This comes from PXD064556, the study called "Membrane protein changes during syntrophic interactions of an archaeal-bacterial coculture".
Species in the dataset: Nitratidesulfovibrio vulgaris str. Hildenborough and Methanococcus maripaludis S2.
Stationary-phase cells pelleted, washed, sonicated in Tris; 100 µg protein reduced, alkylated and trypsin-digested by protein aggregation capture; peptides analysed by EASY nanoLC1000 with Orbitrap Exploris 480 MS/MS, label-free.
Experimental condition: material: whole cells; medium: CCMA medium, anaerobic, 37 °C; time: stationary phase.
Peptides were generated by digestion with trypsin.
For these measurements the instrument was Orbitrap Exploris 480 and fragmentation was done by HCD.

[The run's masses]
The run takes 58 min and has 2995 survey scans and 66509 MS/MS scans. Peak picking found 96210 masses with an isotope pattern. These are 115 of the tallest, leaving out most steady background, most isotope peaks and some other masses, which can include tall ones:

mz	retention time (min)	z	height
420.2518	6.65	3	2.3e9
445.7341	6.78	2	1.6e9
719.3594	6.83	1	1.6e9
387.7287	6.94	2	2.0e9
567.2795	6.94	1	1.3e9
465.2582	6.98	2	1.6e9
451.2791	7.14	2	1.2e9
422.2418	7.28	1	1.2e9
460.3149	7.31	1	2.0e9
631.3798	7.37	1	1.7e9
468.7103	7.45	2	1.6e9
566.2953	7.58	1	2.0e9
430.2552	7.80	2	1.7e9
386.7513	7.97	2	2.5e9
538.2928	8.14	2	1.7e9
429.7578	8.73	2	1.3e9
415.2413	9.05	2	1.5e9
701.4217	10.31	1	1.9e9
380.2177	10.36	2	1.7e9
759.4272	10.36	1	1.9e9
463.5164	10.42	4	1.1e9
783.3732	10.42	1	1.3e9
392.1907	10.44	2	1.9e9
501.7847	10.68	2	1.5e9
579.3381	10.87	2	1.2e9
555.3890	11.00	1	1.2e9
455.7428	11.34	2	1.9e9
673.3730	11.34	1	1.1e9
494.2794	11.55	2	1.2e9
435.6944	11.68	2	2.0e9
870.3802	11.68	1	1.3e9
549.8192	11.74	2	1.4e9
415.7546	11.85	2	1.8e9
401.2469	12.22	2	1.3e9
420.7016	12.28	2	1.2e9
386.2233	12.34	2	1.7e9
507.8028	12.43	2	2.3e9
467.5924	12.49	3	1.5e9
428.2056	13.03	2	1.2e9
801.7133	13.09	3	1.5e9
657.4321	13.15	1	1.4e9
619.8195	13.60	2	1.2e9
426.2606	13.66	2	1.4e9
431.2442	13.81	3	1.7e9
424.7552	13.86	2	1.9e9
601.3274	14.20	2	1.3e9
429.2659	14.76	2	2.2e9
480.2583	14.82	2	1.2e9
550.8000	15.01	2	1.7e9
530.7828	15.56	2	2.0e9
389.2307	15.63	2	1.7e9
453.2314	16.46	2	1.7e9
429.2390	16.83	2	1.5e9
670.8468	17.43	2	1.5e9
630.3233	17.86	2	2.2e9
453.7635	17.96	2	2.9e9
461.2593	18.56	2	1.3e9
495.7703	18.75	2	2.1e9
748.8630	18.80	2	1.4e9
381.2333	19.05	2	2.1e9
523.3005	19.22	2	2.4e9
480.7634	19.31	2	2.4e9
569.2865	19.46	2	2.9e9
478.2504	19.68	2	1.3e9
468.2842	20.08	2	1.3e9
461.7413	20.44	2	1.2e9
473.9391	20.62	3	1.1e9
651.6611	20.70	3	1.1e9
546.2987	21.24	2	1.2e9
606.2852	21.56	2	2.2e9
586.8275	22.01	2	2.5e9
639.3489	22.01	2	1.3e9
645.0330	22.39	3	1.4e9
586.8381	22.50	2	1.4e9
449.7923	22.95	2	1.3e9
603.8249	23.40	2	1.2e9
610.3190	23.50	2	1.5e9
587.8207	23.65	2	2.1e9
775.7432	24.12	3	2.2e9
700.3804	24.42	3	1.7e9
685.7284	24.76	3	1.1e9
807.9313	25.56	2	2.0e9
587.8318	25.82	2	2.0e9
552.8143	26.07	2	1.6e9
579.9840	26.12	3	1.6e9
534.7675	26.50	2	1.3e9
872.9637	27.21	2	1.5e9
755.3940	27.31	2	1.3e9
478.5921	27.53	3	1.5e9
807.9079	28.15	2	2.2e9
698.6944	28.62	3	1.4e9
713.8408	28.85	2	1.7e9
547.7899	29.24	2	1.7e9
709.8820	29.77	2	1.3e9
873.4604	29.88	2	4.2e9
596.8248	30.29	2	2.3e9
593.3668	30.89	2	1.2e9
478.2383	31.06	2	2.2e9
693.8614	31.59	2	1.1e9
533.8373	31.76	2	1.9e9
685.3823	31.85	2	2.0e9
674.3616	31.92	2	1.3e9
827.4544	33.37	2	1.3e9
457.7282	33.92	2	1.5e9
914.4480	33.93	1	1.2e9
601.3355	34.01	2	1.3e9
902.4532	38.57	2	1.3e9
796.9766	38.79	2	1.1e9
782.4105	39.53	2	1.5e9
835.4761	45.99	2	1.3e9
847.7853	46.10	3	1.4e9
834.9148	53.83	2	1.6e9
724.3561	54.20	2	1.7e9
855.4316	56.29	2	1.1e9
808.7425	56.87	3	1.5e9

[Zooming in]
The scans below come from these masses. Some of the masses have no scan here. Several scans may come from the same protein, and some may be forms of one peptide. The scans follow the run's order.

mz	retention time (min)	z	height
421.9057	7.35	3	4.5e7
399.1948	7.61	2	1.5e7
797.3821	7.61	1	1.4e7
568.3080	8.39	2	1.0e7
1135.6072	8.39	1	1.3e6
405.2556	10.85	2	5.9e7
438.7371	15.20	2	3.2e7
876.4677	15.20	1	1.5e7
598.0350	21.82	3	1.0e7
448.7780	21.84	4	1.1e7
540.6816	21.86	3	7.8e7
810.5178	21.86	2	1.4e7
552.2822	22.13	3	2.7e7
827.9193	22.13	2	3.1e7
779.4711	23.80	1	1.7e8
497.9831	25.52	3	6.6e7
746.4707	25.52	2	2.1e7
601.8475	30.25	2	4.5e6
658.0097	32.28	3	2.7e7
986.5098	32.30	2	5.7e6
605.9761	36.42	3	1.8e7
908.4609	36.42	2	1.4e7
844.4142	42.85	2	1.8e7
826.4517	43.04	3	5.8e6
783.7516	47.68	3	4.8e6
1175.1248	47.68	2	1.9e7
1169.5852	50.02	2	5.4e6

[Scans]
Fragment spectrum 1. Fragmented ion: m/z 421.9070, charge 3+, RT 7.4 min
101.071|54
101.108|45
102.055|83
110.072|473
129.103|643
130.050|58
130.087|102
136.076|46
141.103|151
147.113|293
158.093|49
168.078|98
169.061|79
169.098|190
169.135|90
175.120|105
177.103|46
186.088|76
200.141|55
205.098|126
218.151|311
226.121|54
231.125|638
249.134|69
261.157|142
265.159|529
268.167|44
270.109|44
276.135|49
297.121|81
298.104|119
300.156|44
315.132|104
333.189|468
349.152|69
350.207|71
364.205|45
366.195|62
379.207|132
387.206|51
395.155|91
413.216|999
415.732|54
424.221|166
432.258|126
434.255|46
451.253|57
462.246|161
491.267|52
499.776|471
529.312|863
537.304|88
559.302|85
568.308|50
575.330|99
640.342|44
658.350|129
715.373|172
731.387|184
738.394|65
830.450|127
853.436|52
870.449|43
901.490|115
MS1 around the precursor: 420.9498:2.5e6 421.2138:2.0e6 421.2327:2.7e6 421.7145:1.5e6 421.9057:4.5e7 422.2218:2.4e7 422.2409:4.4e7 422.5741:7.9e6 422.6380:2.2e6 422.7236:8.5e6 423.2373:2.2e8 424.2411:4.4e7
Sequence: KHPAVGHIYNK
Certainty: near certain, 99%
Alternative assignments: none in contention
From: HMGL-like domain protein (DVU_0398, Q72F17, Nitratidesulfovibrio vulgaris)
Fragment annotation:
a1	101.108
Imm-H	110.072
y1-H2O	129.103
y1-NH3	130.087
Imm-Y	136.076
y1	147.113
b2-NH3	249.134
y2	261.157
int. PAV	268.167
b7^2	364.205
y6^2	366.195
y10^3	379.207
y7^2	415.732
y3	424.221
b4	434.255
y8^2	451.253
int. PAVGH	462.246
y9-NH3^2	491.267
y9^2	499.776
y4	537.304
b10^2	559.302
y10^2	568.308
int. PAVGHI	575.330
y6	731.387
y7	830.450
y8	901.490
Apparently also in the isolation window: QGEPVGTR [z=2] - y1 175.120, b2 186.088, b3 315.132, y3 333.189, y4 432.258, y5 529.312, y6 658.350, y7 715.373

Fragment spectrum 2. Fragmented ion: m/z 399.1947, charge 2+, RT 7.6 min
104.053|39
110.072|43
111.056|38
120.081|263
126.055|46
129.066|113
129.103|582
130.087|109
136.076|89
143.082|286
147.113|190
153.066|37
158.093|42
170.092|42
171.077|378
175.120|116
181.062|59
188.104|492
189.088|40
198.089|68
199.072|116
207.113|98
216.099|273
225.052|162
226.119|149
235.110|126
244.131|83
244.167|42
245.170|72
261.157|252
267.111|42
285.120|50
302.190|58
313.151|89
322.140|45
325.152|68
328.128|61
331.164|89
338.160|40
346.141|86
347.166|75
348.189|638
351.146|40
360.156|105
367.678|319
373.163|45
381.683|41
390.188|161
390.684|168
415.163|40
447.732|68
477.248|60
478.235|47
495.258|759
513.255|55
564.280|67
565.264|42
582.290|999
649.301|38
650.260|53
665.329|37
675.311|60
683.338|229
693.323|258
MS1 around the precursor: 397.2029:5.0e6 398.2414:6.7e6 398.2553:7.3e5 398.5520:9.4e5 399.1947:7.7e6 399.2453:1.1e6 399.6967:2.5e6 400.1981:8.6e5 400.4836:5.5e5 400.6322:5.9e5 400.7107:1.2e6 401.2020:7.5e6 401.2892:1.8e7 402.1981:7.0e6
Sequence: NTSFSNK
Certainty: near certain, 99%
Alternative assignments: none in contention
From: HMGL-like domain protein (DVU_0398, Q72F17, Nitratidesulfovibrio vulgaris)
Fragment annotation:
Imm-F	120.081
y1-H2O	129.103
y1-NH3	130.087
y1	147.113
int. TS-H2O	171.077
a2	188.104
int. TS	189.088
b2-H2O	198.089
b2-NH3	199.072
int. SF-CO	207.113
b2	216.099
int. SF	235.110
y2-NH3	244.131
y2	261.157
b3-H2O	285.120
int. SFS	322.140
y3-NH3	331.164
y3	348.189
prec-H2O^2	390.188
prec-NH3^2	390.684
y4-H2O	477.248
y4-NH3	478.235
y4	495.258
y5-H2O	564.280
y5-NH3	565.264
y5	582.290
y6-H2O	665.329
y6	683.338

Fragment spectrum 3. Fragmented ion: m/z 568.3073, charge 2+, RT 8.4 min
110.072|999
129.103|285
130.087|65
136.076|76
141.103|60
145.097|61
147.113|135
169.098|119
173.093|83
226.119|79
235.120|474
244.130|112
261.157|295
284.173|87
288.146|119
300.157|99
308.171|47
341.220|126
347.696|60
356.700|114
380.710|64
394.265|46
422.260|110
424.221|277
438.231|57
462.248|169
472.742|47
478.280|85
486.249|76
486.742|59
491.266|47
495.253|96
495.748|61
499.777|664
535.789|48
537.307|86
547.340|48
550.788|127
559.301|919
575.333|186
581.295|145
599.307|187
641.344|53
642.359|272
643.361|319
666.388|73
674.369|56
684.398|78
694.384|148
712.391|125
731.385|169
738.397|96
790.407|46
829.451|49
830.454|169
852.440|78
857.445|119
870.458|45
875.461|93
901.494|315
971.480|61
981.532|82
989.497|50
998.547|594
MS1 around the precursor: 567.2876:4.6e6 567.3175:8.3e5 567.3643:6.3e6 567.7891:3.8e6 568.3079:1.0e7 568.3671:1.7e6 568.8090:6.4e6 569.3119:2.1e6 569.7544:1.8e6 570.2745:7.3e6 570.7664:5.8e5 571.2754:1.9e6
Compared with scan 1, the neutral mass is about 128.10 Da lighter. Shared peaks include that scan's y1, y2, y3, y4, y6, y7, y8 and y9^2. Moved by the same mass, divided by the ion's charge: scan 1's b7^2 to 300.157 (b6^2 here), b10^2 to 495.253 (b9^2 here).
Sequence: HPAVGHIYNK
Certainty: near certain, 99%
Alternative assignments: none in contention
From: HMGL-like domain protein (DVU_0398, Q72F17, Nitratidesulfovibrio vulgaris)
Fragment annotation:
Imm-H	110.072
y1-H2O	129.103
y1-NH3	130.087
Imm-Y	136.076
int. PA-CO	141.103
y1	147.113
int. PA	169.098
b2	235.120
y2-NH3	244.130
y2	261.157
b3-H2O	288.146
b6^2	300.157
int. GHI	308.171
b7-H2O^2	347.696
b7^2	356.700
y3	424.221
b8^2	438.231
b5	462.248
b9-H2O^2	486.249
b9-NH3^2	486.742
y9-NH3^2	491.266
b9^2	495.253
y9^2	499.777
y4	537.307
prec-H2O^2	559.301
int. PAVGHI	575.333
b6-H2O	581.295
b6	599.307
y5	674.369
a7	684.398
b7-H2O	694.384
b7	712.391
y6	731.385
y7	830.454
b8-H2O	857.445
b8	875.461
y8	901.494
b9-H2O	971.480
b9	989.497
y9	998.547

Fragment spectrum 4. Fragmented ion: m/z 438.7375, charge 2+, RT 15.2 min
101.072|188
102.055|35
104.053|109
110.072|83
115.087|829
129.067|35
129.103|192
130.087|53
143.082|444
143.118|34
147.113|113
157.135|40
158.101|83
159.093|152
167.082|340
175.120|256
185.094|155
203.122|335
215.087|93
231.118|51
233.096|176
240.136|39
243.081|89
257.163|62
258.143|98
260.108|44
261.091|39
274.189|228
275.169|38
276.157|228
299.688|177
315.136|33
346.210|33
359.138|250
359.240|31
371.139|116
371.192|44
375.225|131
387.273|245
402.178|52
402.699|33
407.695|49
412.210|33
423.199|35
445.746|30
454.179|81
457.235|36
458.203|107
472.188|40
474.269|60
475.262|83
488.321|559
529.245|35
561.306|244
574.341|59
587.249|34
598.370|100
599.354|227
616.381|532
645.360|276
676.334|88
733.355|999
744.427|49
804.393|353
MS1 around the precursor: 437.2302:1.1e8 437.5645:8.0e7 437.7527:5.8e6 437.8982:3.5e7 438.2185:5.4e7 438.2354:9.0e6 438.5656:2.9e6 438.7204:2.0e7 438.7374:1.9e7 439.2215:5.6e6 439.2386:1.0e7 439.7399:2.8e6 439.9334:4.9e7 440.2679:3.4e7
Sequence: EMQTLVR
Certainty: near certain, 99%
Alternative assignments: none in contention
From: HMGL-like domain protein (DVU_0398, Q72F17, Nitratidesulfovibrio vulgaris)
Fragment annotation:
Imm-Q	101.072
a1	102.055
Imm-M	104.053
y1	175.120
a2	233.096
b2-H2O	243.081
y2-NH3	257.163
b2	261.091
y2	274.189
y5-H2O^2	299.688
b3-H2O	371.139
y3	387.273
b4-H2O	472.188
y4	488.321
y5-H2O	598.370
y5-NH3	599.354
y5	616.381
Apparently also in the isolation window: AAGDWVEK [z=2] - b2 143.082, y1 147.113, y2 276.157, y3 375.225, y4 561.306, y5 676.334, y6 733.355, y7 804.393

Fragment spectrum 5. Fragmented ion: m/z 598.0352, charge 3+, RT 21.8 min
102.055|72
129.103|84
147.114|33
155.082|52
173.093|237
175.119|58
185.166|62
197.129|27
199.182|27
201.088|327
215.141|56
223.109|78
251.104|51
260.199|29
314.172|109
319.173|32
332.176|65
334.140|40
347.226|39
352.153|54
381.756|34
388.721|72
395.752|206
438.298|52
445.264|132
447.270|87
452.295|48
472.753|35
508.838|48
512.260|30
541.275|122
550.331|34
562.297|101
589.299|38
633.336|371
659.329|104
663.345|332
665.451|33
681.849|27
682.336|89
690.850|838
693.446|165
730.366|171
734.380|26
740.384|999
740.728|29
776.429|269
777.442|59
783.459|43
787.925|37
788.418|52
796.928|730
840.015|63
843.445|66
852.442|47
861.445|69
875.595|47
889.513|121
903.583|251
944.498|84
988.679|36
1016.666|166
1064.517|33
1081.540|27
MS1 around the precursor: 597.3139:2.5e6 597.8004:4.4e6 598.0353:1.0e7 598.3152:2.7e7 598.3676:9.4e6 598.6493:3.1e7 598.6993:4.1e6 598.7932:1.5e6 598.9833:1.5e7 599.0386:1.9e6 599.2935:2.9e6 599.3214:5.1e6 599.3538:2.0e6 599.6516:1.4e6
Sequence: ILNRPVPIIITDKSGR
Certainty: near certain, 99%
Alternative assignments: none in contention
From: HMGL-like domain protein (DVU_0398, Q72F17, Nitratidesulfovibrio vulgaris)
Fragment annotation:
y1	175.119
a2	199.182
y3	319.173
y6^2	332.176
b6^2	347.226
y7^2	388.721
b7^2	395.752
y8^2	445.264
y4	447.270
b8^2	452.295
b9^2	508.838
y10^2	550.331
y5	562.297
y6	663.345
a6	665.451
b6	693.446
y7	776.429
y14^2	783.459
y15^2	840.015
y8	889.513
b8	903.583
a9	988.679
b9	1016.666
Apparently also in the isolation window: SYTLAFEAHR [z=2] - b2 251.104, b3 352.153, y4 512.260, y5 659.329, y6 730.366, y8 944.498

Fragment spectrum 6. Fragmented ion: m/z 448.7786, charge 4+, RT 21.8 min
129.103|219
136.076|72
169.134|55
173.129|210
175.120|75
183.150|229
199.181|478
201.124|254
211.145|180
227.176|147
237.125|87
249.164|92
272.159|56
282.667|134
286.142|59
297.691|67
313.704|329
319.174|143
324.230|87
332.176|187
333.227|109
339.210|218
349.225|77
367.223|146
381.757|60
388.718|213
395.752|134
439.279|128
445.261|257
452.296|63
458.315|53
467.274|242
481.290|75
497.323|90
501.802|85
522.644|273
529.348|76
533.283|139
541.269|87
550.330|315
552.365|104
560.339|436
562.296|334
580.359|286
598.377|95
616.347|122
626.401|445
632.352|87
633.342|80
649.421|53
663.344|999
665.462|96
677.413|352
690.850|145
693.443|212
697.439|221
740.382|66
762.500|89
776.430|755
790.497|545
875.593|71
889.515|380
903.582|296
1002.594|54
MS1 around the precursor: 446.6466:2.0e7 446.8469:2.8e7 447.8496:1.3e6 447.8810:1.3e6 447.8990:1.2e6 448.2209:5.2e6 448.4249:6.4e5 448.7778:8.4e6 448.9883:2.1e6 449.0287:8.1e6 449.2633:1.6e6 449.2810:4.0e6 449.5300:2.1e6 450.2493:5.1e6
The same neutral mass as scan 5, at another charge and at about the same time. Shared peaks include scan 5's y5, y6, y6^2, y7, y7^2, y8, y8^2 and y10^2.
Sequence: ILNRPVPIIITDKSGR
Certainty: near certain, 99%
Alternative assignments: none in contention
From: HMGL-like domain protein (DVU_0398, Q72F17, Nitratidesulfovibrio vulgaris)
Fragment annotation:
y1	175.120
int. PI-CO	183.150
a2	199.181
int. PI	211.145
b2	227.176
b4^2	249.164
b5^2	297.691
y3	319.174
int. PII	324.230
y6^2	332.176
y10^3	367.223
y7^2	388.718
b7^2	395.752
y8^2	445.261
b8^2	452.296
int. NRPV	467.274
int. LNRP	481.290
b4	497.323
y9^2	501.802
y14^3	522.644
y10^2	550.330
y15^3	560.339
y5	562.296
y6	663.344
b6	693.443
a7	762.500
y7	776.430
b7	790.497
y8	889.515
b8	903.582
y9	1002.594

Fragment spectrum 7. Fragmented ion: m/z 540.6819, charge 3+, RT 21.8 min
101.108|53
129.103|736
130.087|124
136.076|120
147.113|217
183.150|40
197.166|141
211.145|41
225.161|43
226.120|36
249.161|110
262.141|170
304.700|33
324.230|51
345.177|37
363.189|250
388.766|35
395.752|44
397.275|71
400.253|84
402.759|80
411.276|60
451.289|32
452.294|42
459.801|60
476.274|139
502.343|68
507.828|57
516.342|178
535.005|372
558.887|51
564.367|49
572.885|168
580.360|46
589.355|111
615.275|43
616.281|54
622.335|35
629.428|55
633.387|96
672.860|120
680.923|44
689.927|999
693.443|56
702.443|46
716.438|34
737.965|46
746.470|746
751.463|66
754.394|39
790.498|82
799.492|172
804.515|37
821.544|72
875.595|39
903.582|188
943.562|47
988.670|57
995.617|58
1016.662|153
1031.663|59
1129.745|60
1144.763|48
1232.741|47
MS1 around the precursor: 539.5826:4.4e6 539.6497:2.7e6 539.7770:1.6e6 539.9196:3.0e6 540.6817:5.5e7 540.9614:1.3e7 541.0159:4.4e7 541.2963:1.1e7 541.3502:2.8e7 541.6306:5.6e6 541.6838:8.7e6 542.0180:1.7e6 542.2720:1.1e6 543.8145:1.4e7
Sequence: KILNRPVPIIITDK
Certainty: near certain, 99%
Alternative assignments: none in contention
From: HMGL-like domain protein (DVU_0398, Q72F17, Nitratidesulfovibrio vulgaris)
Fragment annotation:
a1	101.108
y1-H2O	129.103
y1-NH3	130.087
y1	147.113
int. PI-CO	183.150
int. PI	211.145
b2-NH3	225.161
y2	262.141
b5-NH3^2	304.700
int. PII	324.230
y3-H2O	345.177
y3	363.189
y7^2	400.253
b7-NH3^2	402.759
b7^2	411.276
b8-NH3^2	451.289
b4-NH3	452.294
b8^2	459.801
y4	476.274
b9-NH3^2	507.828
b9^2	516.342
prec-NH3^3	535.005
b10-NH3^2	564.367
b10^2	572.885
y5	589.355
b11^2	629.428
y11^2	633.387
y12-H2O^2	680.923
y12^2	689.927
y6	702.443
y13^2	746.470
y7	799.492
b7-NH3	804.515
b7	821.544
y9	995.617
b10	1144.763

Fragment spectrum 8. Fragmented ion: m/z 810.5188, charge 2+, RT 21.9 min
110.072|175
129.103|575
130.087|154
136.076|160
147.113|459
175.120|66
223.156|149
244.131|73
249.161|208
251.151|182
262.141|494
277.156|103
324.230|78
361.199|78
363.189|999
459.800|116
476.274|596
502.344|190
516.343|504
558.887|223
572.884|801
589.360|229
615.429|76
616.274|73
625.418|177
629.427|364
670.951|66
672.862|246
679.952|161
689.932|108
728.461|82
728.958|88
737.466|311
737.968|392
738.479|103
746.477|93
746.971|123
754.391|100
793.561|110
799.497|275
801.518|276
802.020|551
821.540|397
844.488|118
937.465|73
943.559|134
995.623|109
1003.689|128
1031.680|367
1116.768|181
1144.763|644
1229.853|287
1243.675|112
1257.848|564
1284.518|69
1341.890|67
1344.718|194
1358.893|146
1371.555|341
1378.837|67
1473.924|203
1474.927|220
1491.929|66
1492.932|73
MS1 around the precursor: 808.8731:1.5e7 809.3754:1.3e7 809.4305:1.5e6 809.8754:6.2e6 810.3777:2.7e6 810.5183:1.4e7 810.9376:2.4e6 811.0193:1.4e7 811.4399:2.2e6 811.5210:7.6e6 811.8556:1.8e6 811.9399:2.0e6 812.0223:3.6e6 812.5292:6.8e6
The same neutral mass as scan 7, at another charge and at about the same time. Shared peaks include scan 7's y2, y3, y4, y5, y7, y9, y12^2 and y13^2.
Sequence: KILNRPVPIIITDK
Certainty: near certain, 99%
Alternative assignments: none in contention
From: HMGL-like domain protein (DVU_0398, Q72F17, Nitratidesulfovibrio vulgaris)
Fragment annotation:
y1-H2O	129.103
y1-NH3	130.087
y1	147.113
y2-H2O	244.131
y2	262.141
int. PII	324.230
y3	363.189
b8^2	459.800
y4	476.274
b9^2	516.343
b10^2	572.884
y5	589.360
b5	625.418
b11^2	629.427
b12-H2O^2	670.951
b12^2	679.952
y12^2	689.932
b13-H2O^2	728.461
b13-NH3^2	728.958
b13^2	737.466
b13^2 iso1	737.968
y13^2	746.477
y7	799.497
prec-H2O^2	801.518
b7	821.540
y9	995.623
a9	1003.689
b9	1031.680
a10	1116.768
b10	1144.763
a11	1229.853
b11	1257.848
b12	1358.893
y12	1378.837
b13	1473.924
b13 iso1	1474.927
y13	1491.929
y13 iso1	1492.932

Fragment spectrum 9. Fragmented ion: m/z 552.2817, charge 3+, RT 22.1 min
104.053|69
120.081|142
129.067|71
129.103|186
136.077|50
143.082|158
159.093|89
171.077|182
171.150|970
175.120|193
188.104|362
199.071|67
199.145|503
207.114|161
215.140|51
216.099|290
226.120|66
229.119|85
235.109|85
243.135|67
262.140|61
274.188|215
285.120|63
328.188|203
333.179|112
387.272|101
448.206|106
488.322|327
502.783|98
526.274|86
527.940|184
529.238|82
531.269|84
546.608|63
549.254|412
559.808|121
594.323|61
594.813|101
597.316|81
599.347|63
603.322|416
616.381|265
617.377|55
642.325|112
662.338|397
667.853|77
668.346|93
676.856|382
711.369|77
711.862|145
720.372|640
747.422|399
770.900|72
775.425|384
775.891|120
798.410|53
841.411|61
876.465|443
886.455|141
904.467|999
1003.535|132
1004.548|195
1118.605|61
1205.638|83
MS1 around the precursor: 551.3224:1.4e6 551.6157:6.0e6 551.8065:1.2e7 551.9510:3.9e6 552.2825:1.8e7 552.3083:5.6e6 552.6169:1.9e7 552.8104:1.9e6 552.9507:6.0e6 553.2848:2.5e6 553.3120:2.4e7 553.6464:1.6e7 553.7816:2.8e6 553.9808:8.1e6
Compared with scan 4, the neutral mass is about 778.36 Da heavier. Shared peaks include scan 4's y1, y2, y3, y4 and y5.
Sequence: NTSFSNKEMQTLVR
Certainty: near certain, 99%
Alternative assignments: none in contention
From: HMGL-like domain protein (DVU_0398, Q72F17, Nitratidesulfovibrio vulgaris)
Fragment annotation:
Imm-M	104.053
Imm-F	120.081
y1	175.120
a2	188.104
b2-NH3	199.071
int. SF-CO	207.114
int. TL	215.140
b2	216.099
int. SF	235.109
y2	274.188
b3-H2O	285.120
y3	387.272
y4	488.322
y8^2	502.783
prec-NH3^3	546.608
y9^2	559.808
y10-NH3^2	594.813
y5-NH3	599.347
y10^2	603.322
y5	616.381
y11-H2O^2	667.853
y11-NH3^2	668.346
y11^2	676.856
y12-H2O^2	711.369
y12-NH3^2	711.862
y12^2	720.372
y6	747.422
y13^2	770.900
y7	876.465
y9	1118.605
y10	1205.638
Apparently also in the isolation window: VVELITDADK [z=2] - b2 199.145, y2 262.140, b3 328.188, y3 333.179, y4 448.206, y5 549.254, y6 662.338, y7 775.425, y8 904.467, y9 1003.535

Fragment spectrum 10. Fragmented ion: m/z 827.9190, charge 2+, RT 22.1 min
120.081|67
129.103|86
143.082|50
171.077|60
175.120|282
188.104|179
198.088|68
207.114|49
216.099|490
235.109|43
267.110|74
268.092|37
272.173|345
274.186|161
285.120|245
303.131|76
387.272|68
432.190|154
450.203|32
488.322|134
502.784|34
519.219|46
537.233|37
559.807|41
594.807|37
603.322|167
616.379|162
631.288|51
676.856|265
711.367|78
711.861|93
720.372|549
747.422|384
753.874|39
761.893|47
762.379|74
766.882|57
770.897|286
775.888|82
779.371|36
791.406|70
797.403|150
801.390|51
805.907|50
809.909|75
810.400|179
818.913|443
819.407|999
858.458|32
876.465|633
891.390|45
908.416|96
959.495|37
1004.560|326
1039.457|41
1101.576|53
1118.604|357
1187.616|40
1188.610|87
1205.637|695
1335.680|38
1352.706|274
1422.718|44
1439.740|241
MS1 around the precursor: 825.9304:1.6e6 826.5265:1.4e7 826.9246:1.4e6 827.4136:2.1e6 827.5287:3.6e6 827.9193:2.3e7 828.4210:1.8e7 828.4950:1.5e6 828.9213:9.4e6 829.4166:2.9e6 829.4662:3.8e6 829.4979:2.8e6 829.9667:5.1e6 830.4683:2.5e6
The same neutral mass as scan 9, at another charge and at about the same time. Recurring here: that scan's y8^2, y9, y9^2, y10, y10^2, y11^2, y12^2 and y13^2.
Sequence: NTSFSNKEMQTLVR
Certainty: near certain, 99%
Alternative assignments: none in contention
From: HMGL-like domain protein (DVU_0398, Q72F17, Nitratidesulfovibrio vulgaris)
Fragment annotation:
Imm-F	120.081
y1	175.120
a2	188.104
b2-H2O	198.088
int. SF-CO	207.114
b2	216.099
int. SF	235.109
y2	274.186
b3-H2O	285.120
b3	303.131
y3	387.272
b4-H2O	432.190
b4	450.203
y4	488.322
y8^2	502.784
b5-H2O	519.219
b5	537.233
y9^2	559.807
y10-NH3^2	594.807
y10^2	603.322
y5	616.379
y11^2	676.856
y12-H2O^2	711.367
y12-NH3^2	711.861
y12^2	720.372
y6	747.422
y13-H2O^2	761.893
y13-NH3^2	762.379
y13^2	770.897
b7	779.371
prec-H2O^2	818.913
prec-NH3^2	819.407
y7-H2O	858.458
y7	876.465
b8-NH3	891.390
b8	908.416
y8	1004.560
b9	1039.457
y9-NH3	1101.576
y9	1118.604
y10-H2O	1187.616
y10-NH3	1188.610
y10	1205.637
y11-NH3	1335.680
y11	1352.706
y12-NH3	1422.718
y12	1439.740

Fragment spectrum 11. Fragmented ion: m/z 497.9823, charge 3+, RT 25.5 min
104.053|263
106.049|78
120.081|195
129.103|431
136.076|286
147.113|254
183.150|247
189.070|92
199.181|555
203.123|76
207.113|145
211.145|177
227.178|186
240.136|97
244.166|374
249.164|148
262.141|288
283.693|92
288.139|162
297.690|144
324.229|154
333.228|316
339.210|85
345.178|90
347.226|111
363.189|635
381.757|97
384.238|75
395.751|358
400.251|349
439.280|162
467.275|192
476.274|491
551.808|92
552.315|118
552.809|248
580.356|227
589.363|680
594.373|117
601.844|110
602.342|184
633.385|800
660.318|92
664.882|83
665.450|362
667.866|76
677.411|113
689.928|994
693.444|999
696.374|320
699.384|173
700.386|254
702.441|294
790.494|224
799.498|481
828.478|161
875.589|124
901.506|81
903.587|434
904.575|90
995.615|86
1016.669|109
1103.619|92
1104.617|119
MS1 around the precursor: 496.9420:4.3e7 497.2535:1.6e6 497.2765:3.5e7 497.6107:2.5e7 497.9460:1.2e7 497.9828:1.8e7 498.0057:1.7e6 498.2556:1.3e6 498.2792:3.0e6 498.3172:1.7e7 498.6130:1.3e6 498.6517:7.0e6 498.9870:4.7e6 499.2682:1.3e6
Relative to scan 8, this peptide measures about 128.10 Da lighter. The peaks in common include that scan's y1, y2, y3, y4, y5, y7, y9 and y12^2. Moved by the same mass, divided by the ion's charge: that scan's b7 to 693.444 (b6 here), b8^2 to 395.751 (b7^2 here), b9 to 903.587 (b8 here), b10 to 1016.669 (b9 here).
Sequence: ILNRPVPIIITDK
Certainty: near certain, 99%
Alternative assignments: none in contention
From: HMGL-like domain protein (DVU_0398, Q72F17, Nitratidesulfovibrio vulgaris)
Fragment annotation:
y1-H2O	129.103
y1	147.113
int. PI-CO	183.150
a2	199.181
int. PI	211.145
b2	227.178
b4^2	249.164
y2	262.141
b5^2	297.690
int. PII	324.229
y3-H2O	345.178
b6^2	347.226
y3	363.189
int. LNR	384.238
b7^2	395.751
y7^2	400.251
int. NRPV	467.275
y4	476.274
y5	589.363
b5	594.373
y11^2	633.385
a6	665.450
y12^2	689.928
b6	693.444
y6	702.441
b7	790.494
y7	799.498
a8	875.589
b8	903.587
y9	995.615
b9	1016.669

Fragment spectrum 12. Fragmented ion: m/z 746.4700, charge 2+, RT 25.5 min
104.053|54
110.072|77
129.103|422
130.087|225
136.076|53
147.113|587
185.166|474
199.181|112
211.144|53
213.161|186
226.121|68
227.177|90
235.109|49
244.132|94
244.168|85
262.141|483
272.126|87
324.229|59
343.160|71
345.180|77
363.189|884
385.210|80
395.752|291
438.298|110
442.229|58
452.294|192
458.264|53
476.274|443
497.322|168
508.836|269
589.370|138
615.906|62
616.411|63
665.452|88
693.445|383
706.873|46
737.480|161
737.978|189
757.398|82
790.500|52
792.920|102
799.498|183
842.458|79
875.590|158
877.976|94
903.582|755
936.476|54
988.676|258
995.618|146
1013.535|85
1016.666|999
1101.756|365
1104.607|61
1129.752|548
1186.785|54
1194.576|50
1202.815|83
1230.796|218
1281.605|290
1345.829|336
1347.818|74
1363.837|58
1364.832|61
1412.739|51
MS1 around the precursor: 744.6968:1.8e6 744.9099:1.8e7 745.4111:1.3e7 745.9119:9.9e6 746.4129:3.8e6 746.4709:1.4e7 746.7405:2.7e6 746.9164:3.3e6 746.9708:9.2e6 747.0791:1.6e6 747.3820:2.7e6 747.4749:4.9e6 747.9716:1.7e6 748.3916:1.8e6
The same neutral mass as scan 11, at another charge and at about the same time. Recurring here: scan 11's b8, b9, y1, y2, y3, y4, y7 and y9.
Sequence: ILNRPVPIIITDK
Certainty: near certain, 99%
Alternative assignments: none in contention
From: HMGL-like domain protein (DVU_0398, Q72F17, Nitratidesulfovibrio vulgaris)
Fragment annotation:
y1-H2O	129.103
y1-NH3	130.087
y1	147.113
a2	199.181
int. PI	211.144
b2	227.177
y2-H2O	244.132
y2	262.141
int. PII	324.229
y3-H2O	345.180
y3	363.189
b7^2	395.752
b8^2	452.294
y4-H2O	458.264
y4	476.274
b4	497.322
b9^2	508.836
b11^2	615.906
b11^2 iso1	616.411
a6	665.452
b6	693.445
b7	790.500
y7	799.498
a8	875.590
b8	903.582
a9	988.676
y9	995.618
b9	1016.666
a10	1101.756
b10	1129.752
b11	1230.796
b12	1345.829

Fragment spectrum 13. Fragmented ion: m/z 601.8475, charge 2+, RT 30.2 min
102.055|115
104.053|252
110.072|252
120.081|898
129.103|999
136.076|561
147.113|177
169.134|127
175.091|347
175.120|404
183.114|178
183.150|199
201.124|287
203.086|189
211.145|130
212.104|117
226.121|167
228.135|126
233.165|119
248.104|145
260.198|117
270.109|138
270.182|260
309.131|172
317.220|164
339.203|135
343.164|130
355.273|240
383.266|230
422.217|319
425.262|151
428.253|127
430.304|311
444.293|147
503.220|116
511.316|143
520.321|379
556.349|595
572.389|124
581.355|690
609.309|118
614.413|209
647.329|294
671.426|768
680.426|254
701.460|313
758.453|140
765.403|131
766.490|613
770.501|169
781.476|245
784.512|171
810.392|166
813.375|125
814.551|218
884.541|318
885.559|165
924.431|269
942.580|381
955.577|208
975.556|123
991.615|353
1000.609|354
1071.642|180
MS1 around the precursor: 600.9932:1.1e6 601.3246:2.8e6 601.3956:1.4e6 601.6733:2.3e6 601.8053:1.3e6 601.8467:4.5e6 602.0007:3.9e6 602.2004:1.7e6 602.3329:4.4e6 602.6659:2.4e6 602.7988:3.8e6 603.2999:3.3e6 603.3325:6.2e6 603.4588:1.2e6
Sequence: MAGELSAGLIIK
Certainty: very likely, 90%
Alternative assignments: none in contention
From: HMGL-like domain protein (DVU_0398, Q72F17, Nitratidesulfovibrio vulgaris)
Fragment annotation:
Imm-E	102.055
Imm-M	104.053
y1-H2O	129.103
y1	147.113
a2	175.091
b2	203.086
y2	260.198
y3-H2O	355.273
y7	701.460
y8	814.551
y10	1000.609
y11	1071.642
Apparently also in the isolation window: NGHIPGAYNIPLPQLAK [z=3] - b3 309.131, b4 422.217, y5 556.349, b7 647.329, y7 766.490, b8 810.392, b9 924.431

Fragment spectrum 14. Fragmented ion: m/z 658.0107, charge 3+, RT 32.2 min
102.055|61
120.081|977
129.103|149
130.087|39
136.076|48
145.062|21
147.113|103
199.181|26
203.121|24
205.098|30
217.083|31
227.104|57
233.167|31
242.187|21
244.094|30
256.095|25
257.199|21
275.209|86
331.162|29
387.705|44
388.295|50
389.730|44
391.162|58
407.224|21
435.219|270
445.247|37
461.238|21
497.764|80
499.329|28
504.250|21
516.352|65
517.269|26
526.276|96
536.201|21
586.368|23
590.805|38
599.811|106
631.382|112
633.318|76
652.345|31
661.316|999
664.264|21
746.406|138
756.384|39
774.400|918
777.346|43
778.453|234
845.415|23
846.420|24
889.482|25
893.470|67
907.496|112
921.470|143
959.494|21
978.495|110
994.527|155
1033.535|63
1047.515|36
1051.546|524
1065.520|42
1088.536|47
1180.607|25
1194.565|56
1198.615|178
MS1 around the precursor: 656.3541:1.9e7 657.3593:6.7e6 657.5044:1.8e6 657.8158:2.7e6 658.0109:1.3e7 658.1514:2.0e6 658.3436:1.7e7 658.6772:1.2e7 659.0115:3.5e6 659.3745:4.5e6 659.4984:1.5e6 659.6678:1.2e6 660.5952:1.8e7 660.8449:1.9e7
Sequence: RFMPELFGSEFDQIKK
Certainty: near certain, 99%
Alternative assignments: none in contention
From: HMGL-like domain protein (DVU_0398, Q72F17, Nitratidesulfovibrio vulgaris)
Fragment annotation:
Imm-E	102.055
Imm-F	120.081
y1-H2O	129.103
y1-NH3	130.087
int. GS	145.062
y1	147.113
int. FG	205.098
int. SE	217.083
int. PE	227.104
int. IK	242.187
int. DQ	244.094
y2-H2O	257.199
y2	275.209
b5^2	331.162
b6^2	387.705
y3	388.295
y6^2	389.730
int. FDQ	391.162
a3	407.224
b3	435.219
y7-H2O^2	445.247
b7^2	461.238
y8^2	497.764
y4-NH3	499.329
int. FDQI	504.250
y4	516.352
y9-H2O^2	517.269
y9^2	526.276
y10-H2O^2	590.805
y10^2	599.811
y5	631.382
a5	633.318
b5	661.316
a6	746.406
b6-H2O	756.384
b6	774.400
y6	778.453
y7-H2O	889.482
a7	893.470
y7	907.496
b7	921.470
b8	978.495
y8	994.527
y9-H2O	1033.535
b9-H2O	1047.515
y9	1051.546
b9	1065.520
y10-H2O	1180.607
b10	1194.565
y10	1198.615

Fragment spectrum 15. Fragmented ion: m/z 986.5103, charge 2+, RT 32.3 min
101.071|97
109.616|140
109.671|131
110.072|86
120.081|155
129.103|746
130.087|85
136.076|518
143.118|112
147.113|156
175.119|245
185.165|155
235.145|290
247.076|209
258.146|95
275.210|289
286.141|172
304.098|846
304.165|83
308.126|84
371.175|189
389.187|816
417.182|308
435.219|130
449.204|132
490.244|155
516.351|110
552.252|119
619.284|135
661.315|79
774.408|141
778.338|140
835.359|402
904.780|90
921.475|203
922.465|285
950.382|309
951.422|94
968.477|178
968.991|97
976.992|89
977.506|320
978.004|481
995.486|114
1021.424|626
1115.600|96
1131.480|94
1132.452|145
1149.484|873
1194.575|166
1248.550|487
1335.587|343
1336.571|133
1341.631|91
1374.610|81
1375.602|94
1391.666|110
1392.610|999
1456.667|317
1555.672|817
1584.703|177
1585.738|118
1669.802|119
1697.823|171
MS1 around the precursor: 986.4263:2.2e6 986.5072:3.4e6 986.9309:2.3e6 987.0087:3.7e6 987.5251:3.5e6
Same neutral mass as scan 14, in a different charge state and at about the same time. The peaks in common include that scan's b3, b5, b6, b7, b10, y1, y2 and y4.
Sequence: RFMPELFGSEFDQIKK
Certainty: near certain, 99%
Alternative assignments: none in contention
From: HMGL-like domain protein (DVU_0398, Q72F17, Nitratidesulfovibrio vulgaris)
Fragment annotation:
Imm-Q	101.071
Imm-F	120.081
y1-H2O	129.103
y1-NH3	130.087
y1	147.113
y2	275.210
b3	435.219
y4	516.351
b5	661.315
b6	774.408
b7	921.475
prec-H2O^2	977.506
prec-NH3^2	978.004
b10	1194.575
b11	1341.631
b12	1456.667
b13	1584.703
a14	1669.802
b14	1697.823
Apparently also in the isolation window: MDGIYGSVQADSEEWER [z=2] - y1 175.119, b2 247.076, b3 304.098, y2 304.165, b4 417.182, y3 490.244, y4 619.284, y6 835.359, y8 1021.424, y9 1149.484, y10 1248.550, y11 1335.587, y12 1392.610, y13 1555.672

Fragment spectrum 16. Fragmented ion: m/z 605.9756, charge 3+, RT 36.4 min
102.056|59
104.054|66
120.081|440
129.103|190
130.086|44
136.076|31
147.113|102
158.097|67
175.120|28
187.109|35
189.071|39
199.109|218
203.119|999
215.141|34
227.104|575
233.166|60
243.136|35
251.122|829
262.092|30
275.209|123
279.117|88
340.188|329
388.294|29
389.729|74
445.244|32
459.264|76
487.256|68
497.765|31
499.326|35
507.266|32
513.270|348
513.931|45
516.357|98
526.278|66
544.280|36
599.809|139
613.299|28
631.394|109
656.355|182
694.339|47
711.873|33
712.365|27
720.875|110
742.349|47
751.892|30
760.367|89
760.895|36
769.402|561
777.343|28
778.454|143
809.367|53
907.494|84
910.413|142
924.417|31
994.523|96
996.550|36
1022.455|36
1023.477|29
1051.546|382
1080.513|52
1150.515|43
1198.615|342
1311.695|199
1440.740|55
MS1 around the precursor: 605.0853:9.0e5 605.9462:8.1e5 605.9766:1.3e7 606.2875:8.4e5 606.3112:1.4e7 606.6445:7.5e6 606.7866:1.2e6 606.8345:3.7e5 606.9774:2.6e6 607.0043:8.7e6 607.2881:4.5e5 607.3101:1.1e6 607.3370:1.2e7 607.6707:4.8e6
Against scan 15, this peptide measures about 156.10 Da lighter. Shared peaks include that scan's y1, y2 and y4. Moved by the same mass: scan 15's b3 to 279.117 (b2 here).
Sequence: FMPELFGSEFDQIKK
Certainty: near certain, 99%
Alternative assignments: none in contention
From: HMGL-like domain protein (DVU_0398, Q72F17, Nitratidesulfovibrio vulgaris)
Fragment annotation:
Imm-E	102.056
Imm-M	104.054
Imm-F	120.081
y1-H2O	129.103
y1-NH3	130.086
y1	147.113
int. PE-CO	199.109
int. EL-CO	215.141
int. PE	227.104
int. EL	243.136
a2	251.122
y2	275.209
b2	279.117
int. PEL	340.188
y3	388.294
y6^2	389.729
y7-H2O^2	445.244
int. PELF	487.256
y8^2	497.765
y4-NH3	499.326
y13^3	513.270
y4	516.357
y9^2	526.278
int. PELFG	544.280
y10^2	599.809
y11^2	656.355
y12-H2O^2	711.873
y12-NH3^2	712.365
y12^2	720.875
y13-NH3^2	760.895
y13^2	769.402
y6	778.454
y7	907.494
y8	994.523
y9	1051.546
y10	1198.615
y11	1311.695
y12	1440.740

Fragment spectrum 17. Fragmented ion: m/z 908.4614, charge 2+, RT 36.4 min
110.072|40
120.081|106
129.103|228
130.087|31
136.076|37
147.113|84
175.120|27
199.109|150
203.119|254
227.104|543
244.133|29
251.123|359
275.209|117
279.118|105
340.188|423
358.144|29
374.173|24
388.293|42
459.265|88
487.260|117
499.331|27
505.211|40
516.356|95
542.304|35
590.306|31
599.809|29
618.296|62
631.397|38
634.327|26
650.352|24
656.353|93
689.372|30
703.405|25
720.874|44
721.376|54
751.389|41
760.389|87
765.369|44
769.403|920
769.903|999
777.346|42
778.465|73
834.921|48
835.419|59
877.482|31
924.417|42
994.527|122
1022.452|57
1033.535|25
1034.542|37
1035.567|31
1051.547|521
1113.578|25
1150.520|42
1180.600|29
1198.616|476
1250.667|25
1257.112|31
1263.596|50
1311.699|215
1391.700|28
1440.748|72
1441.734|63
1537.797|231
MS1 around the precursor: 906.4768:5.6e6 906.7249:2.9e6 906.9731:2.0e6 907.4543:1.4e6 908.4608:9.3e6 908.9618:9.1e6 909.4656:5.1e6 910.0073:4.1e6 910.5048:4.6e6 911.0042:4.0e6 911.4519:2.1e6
Same neutral mass as scan 16, in a different charge state and at about the same time. The peaks in common include that scan's y9, y10, y10^2, y11, y11^2, y12, y12^2 and y13^2.
Sequence: FMPELFGSEFDQIKK
Certainty: near certain, 99%
Alternative assignments: none in contention
From: HMGL-like domain protein (DVU_0398, Q72F17, Nitratidesulfovibrio vulgaris)
Fragment annotation:
Imm-F	120.081
y1-H2O	129.103
y1-NH3	130.087
y1	147.113
int. PE-CO	199.109
int. PE	227.104
a2	251.123
y2	275.209
b2	279.118
int. PEL	340.188
int. MPE	358.144
y3	388.293
int. PELF	487.260
y4-NH3	499.331
b4	505.211
y4	516.356
a5	590.306
y10^2	599.809
b5	618.296
y11^2	656.353
y12^2	720.874
y12^2 iso1	721.376
y13-H2O^2	760.389
b6	765.369
y13^2	769.403
y13^2 iso1	769.903
y14^2	834.921
y14^2 iso1	835.419
y8	994.527
y9-H2O	1033.535
y9	1051.547
y10-H2O	1180.600
y10	1198.616
y11	1311.699
y12	1440.748
y13	1537.797

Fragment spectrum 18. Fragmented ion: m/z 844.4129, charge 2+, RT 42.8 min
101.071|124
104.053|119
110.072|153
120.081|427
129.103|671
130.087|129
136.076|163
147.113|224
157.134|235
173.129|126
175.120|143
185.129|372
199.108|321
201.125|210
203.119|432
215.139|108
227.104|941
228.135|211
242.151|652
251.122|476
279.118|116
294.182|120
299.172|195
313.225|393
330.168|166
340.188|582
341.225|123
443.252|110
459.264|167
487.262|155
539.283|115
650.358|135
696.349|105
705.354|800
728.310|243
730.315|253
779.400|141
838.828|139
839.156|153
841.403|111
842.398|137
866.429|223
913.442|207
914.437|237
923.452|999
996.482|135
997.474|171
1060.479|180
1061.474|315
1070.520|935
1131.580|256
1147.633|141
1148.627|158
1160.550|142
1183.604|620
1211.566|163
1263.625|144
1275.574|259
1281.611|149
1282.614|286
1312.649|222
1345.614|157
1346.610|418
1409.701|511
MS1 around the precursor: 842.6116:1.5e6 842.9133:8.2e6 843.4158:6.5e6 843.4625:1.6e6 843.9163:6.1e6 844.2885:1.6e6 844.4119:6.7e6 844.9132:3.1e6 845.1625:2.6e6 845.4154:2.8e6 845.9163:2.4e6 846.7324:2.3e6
Compared with scan 16, the neutral mass is about 128.09 Da lighter. Shared peaks include scan 16's b2 and y1. Shifted by that mass: that scan's y6 to 650.358 (y5 here), y7 to 779.400 (y6 here), y8 to 866.429 (y7 here), y9 to 923.452 (y8 here), y10 to 1070.520 (y9 here).
Sequence: FMPELFGSEFDQIK
Certainty: near certain, 99%
Alternative assignments: none in contention
From: HMGL-like domain protein (DVU_0398, Q72F17, Nitratidesulfovibrio vulgaris)
Fragment annotation:
Imm-Q	101.071
Imm-M	104.053
Imm-F	120.081
y1-H2O	129.103
y1-NH3	130.087
y1	147.113
a2	251.122
b2	279.118
int. PEL	340.188
y5	650.358
y12-H2O^2	696.349
y12^2	705.354
y6	779.400
y7	866.429
y8	923.452
y9	1070.520
y10	1183.604
y11	1312.649
y12	1409.701

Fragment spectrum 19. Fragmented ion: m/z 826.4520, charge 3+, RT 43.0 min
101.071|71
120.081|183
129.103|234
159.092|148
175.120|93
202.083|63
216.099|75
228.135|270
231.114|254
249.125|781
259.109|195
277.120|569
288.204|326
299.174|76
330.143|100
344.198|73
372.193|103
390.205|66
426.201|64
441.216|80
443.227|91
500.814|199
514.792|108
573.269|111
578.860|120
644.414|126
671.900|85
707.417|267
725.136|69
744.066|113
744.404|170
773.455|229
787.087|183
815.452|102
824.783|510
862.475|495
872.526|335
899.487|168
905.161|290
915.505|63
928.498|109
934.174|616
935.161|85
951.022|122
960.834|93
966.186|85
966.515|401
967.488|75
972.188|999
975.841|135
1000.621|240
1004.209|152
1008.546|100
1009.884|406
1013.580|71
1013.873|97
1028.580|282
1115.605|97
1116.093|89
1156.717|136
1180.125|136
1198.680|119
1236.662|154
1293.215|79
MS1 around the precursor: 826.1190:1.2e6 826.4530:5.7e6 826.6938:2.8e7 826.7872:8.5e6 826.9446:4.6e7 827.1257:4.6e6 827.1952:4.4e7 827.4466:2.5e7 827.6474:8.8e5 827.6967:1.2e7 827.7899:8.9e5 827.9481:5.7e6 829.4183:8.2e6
Sequence: AGVAYWINQYLGLPVENQVSKK
Certainty: very likely, 90%
Alternative assignments: none in contention
From: HMGL-like domain protein (DVU_0398, Q72F17, Nitratidesulfovibrio vulgaris)
Fragment annotation:
a2	101.071
y1-H2O	129.103
Imm-W	159.092
b3	228.135
b4	299.174
y9^2	514.792
y16^2	915.505
y17^2	1008.546
y9	1028.580
y11	1198.680
Apparently also in the isolation window: EFINSQLLETLDRDTDAWGVKVEKVELR [z=4] - y1 175.120, b2 277.120, y2 288.204, b3 390.205, y5 644.414, y6 773.455, y7 872.526, y8 1000.621

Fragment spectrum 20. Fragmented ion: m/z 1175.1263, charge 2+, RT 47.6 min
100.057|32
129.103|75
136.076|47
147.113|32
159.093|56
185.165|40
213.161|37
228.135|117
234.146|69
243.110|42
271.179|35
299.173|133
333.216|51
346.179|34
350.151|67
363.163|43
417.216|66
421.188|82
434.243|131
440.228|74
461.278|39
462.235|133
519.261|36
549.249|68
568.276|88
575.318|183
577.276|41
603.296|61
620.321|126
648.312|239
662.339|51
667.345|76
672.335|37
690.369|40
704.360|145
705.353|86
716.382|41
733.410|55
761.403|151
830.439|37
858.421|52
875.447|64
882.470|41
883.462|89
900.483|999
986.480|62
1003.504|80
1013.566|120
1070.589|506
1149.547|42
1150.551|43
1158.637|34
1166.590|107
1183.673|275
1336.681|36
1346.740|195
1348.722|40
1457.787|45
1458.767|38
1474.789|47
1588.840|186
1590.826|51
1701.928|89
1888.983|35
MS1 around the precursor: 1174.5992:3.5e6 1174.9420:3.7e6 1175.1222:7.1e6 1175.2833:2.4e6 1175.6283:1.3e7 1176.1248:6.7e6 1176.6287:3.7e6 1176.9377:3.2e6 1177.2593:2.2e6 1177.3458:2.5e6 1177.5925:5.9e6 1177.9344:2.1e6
Relative to scan 19, the neutral mass is about 128.10 Da lighter. Recurring here: scan 19's b3 and b4. Moved by the same mass: scan 19's y9 to 900.483 (y8 here), y11 to 1070.589 (y10 here).
Sequence: AGVAYWINQYLGLPVENQVSK
Certainty: near certain, 99%
Alternative assignments: none in contention
From: HMGL-like domain protein (DVU_0398, Q72F17, Nitratidesulfovibrio vulgaris)
Fragment annotation:
y1-H2O	129.103
Imm-Y	136.076
y1	147.113
Imm-W	159.093
b3	228.135
y2	234.146
int. NQ	243.110
a4	271.179
b4	299.173
y3	333.216
int. YW	350.151
int. AYW	421.188
a5	434.243
y4	461.278
b5	462.235
int. INQY	519.261
int. PVENQ	568.276
y5	575.318
int. YWIN	577.276
a6	620.321
b6	648.312
int. PVENQV	667.345
y6	704.360
a7	733.410
b7	761.403
b8-NH3	858.421
b8	875.447
y8-H2O	882.470
y8-NH3	883.462
y8	900.483
b9-NH3	986.480
b9	1003.504
y9	1013.566
y10	1070.589
b10-NH3	1149.547
b10-NH3 iso1	1150.551
y11	1183.673
b12	1336.681
y12	1346.740
y13	1474.789
y14	1588.840
y15	1701.928
b17	1888.983

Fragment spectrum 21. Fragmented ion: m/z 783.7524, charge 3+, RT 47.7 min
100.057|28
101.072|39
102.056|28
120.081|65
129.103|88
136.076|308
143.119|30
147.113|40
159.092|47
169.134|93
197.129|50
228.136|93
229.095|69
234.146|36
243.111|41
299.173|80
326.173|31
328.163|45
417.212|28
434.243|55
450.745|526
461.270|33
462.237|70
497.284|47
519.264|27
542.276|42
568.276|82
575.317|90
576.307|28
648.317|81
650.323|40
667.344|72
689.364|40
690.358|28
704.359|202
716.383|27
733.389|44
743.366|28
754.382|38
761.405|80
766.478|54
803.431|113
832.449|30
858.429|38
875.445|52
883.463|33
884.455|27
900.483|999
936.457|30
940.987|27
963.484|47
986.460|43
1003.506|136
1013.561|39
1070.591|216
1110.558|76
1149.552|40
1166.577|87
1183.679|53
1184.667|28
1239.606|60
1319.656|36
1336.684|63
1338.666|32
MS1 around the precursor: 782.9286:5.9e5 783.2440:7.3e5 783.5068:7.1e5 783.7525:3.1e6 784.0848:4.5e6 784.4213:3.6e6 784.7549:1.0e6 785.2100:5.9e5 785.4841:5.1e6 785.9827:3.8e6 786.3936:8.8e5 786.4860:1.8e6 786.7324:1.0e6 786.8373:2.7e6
The same neutral mass as scan 20, at another charge and at about the same time. Recurring here: that scan's y2, y4, y5, y6, y8, y9, y10 and y11.
Sequence: AGVAYWINQYLGLPVENQVSK
Certainty: near certain, 99%
Alternative assignments: none in contention
From: HMGL-like domain protein (DVU_0398, Q72F17, Nitratidesulfovibrio vulgaris)
Fragment annotation:
a2	101.072
Imm-E	102.056
y1-H2O	129.103
Imm-Y	136.076
y1	147.113
Imm-W	159.092
int. PV-CO	169.134
int. PV	197.129
b3	228.136
y2	234.146
int. NQ	243.111
b4	299.173
int. PVE	326.173
a5	434.243
y8^2	450.745
y4	461.270
b5	462.237
int. WINQ	542.276
int. PVENQ	568.276
y5	575.317
b6	648.317
int. PVENQV	667.344
y6	704.359
b7	761.405
y7	803.431
b8	875.445
y8-NH3	883.463
y8	900.483
b9	1003.506
y9	1013.561
y10	1070.591
b10-NH3	1149.552
b10	1166.577
y11	1183.679
b12-NH3	1319.656
b12	1336.684

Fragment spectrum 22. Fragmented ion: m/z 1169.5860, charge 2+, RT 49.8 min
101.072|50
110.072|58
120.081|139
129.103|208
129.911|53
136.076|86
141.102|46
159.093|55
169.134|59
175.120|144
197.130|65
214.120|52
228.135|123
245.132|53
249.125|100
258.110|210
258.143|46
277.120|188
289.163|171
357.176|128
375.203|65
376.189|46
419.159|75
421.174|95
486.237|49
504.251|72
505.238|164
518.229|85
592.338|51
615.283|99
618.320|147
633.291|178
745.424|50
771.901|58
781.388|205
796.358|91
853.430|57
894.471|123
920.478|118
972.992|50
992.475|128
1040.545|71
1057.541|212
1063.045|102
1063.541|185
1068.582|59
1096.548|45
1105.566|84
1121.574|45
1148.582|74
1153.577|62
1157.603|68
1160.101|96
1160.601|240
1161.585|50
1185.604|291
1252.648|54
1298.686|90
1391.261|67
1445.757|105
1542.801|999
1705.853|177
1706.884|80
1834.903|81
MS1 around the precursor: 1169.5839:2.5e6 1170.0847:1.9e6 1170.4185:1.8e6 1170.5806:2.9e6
Sequence: EFVQEYPFIQYLYLTDNR
Certainty: near certain, 99%
Alternative assignments: none in contention
From: HMGL-like domain protein (DVU_0398, Q72F17, Nitratidesulfovibrio vulgaris)
Fragment annotation:
Imm-Q	101.072
Imm-F	120.081
Imm-Y	136.076
y1	175.120
int. VQ	228.135
int. PF	245.132
a2	249.125
int. QE	258.110
b2	277.120
y2	289.163
int. VQE	357.176
int. FVQ	375.203
b3	376.189
int. QEY	421.174
b4-H2O	486.237
b4	504.251
y4	505.238
int. QEYP	518.229
b5-H2O	615.283
y5	618.320
b5	633.291
y12^2	771.901
y6	781.388
b6	796.358
y13^2	853.430
y7	894.471
y15-H2O^2	972.992
y8	1057.541
y17-NH3^2	1096.548
b9	1153.577
y9	1185.604
y10	1298.686
y11	1445.757
y12	1542.801
y13	1705.853
y14	1834.903

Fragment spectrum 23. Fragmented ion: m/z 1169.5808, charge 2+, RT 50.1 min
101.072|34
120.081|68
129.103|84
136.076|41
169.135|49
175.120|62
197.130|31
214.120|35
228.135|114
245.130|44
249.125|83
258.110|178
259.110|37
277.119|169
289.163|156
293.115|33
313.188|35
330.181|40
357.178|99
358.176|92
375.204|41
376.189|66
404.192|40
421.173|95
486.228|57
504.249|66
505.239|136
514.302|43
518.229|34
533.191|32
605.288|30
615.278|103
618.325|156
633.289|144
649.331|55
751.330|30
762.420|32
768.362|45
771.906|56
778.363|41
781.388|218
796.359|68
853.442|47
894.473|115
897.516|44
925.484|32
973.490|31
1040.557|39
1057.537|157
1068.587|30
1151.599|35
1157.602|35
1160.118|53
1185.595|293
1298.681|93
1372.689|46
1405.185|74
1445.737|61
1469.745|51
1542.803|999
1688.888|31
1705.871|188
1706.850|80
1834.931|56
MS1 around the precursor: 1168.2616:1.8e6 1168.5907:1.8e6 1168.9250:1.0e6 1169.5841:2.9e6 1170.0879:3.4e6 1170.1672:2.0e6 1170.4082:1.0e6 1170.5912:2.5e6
The same precursor as scan 22 and at about the same time. Shared peaks include scan 22's y8, y9, y10, y11, y12, y12^2, y13 and y13^2.
Sequence: EFVQEYPFIQYLYLTDNR
Certainty: near certain, 99%
Alternative assignments: none in contention
From: HMGL-like domain protein (DVU_0398, Q72F17, Nitratidesulfovibrio vulgaris)
Fragment annotation:
Imm-Q	101.072
Imm-F	120.081
Imm-Y	136.076
y1	175.120
int. VQ	228.135
int. PF	245.130
a2	249.125
int. QE	258.110
b2-H2O	259.110
b2	277.119
y2	289.163
int. EY	293.115
int. VQE	357.178
b3-H2O	358.176
int. FVQ	375.204
b3	376.189
y3	404.192
int. QEY	421.173
b4	504.249
y4	505.239
int. QEYP	518.229
b5-H2O	615.278
y5	618.325
b5	633.289
int. PFIQYL	762.420
a6	768.362
y12^2	771.906
y6	781.388
b6	796.359
y13^2	853.442
y7	894.473
y8	1057.537
y9	1185.595
y10	1298.681
y11	1445.737
y12	1542.803
y13	1705.871

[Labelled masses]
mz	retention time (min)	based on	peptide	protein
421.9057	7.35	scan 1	KHPAVGHIYNK	HMGL-like domain protein (Q72F17)
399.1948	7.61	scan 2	NTSFSNK	HMGL-like domain protein (Q72F17)
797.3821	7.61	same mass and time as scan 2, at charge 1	NTSFSNK	HMGL-like domain protein (Q72F17)
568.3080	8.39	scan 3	HPAVGHIYNK	HMGL-like domain protein (Q72F17)
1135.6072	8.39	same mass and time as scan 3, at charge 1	HPAVGHIYNK	HMGL-like domain protein (Q72F17)
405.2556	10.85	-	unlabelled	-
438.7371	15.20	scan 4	EMQTLVR	HMGL-like domain protein (Q72F17)
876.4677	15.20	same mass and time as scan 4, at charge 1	EMQTLVR	HMGL-like domain protein (Q72F17)
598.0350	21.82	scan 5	ILNRPVPIIITDKSGR	HMGL-like domain protein (Q72F17)
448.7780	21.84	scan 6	ILNRPVPIIITDKSGR	HMGL-like domain protein (Q72F17)
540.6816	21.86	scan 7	KILNRPVPIIITDK	HMGL-like domain protein (Q72F17)
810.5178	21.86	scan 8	KILNRPVPIIITDK	HMGL-like domain protein (Q72F17)
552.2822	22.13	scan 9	NTSFSNKEMQTLVR	HMGL-like domain protein (Q72F17)
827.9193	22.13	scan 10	NTSFSNKEMQTLVR	HMGL-like domain protein (Q72F17)
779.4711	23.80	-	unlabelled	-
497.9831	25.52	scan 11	ILNRPVPIIITDK	HMGL-like domain protein (Q72F17)
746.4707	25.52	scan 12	ILNRPVPIIITDK	HMGL-like domain protein (Q72F17)
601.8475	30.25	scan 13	MAGELSAGLIIK	HMGL-like domain protein (Q72F17)
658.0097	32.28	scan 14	RFMPELFGSEFDQIKK	HMGL-like domain protein (Q72F17)
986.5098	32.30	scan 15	RFMPELFGSEFDQIKK	HMGL-like domain protein (Q72F17)
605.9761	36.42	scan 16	FMPELFGSEFDQIKK	HMGL-like domain protein (Q72F17)
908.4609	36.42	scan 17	FMPELFGSEFDQIKK	HMGL-like domain protein (Q72F17)
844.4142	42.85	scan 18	FMPELFGSEFDQIK	HMGL-like domain protein (Q72F17)
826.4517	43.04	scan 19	AGVAYWINQYLGLPVENQVSKK	HMGL-like domain protein (Q72F17)
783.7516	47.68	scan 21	AGVAYWINQYLGLPVENQVSK	HMGL-like domain protein (Q72F17)
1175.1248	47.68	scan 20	AGVAYWINQYLGLPVENQVSK	HMGL-like domain protein (Q72F17)
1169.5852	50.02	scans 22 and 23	EFVQEYPFIQYLYLTDNR	HMGL-like domain protein (Q72F17)

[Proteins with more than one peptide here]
- Scans 1, 2, 3, 4, 5, 6, 7, 8, 9, 10, 11, 12, 13, 14, 15, 16, 17, 18, 19, 20, 21, 22 and 23: 15 peptides of HMGL-like domain protein (DVU_0398, Q72F17, Nitratidesulfovibrio vulgaris). These scans cover residues 372-420, 430-471 and 491-508 of its 608 residues.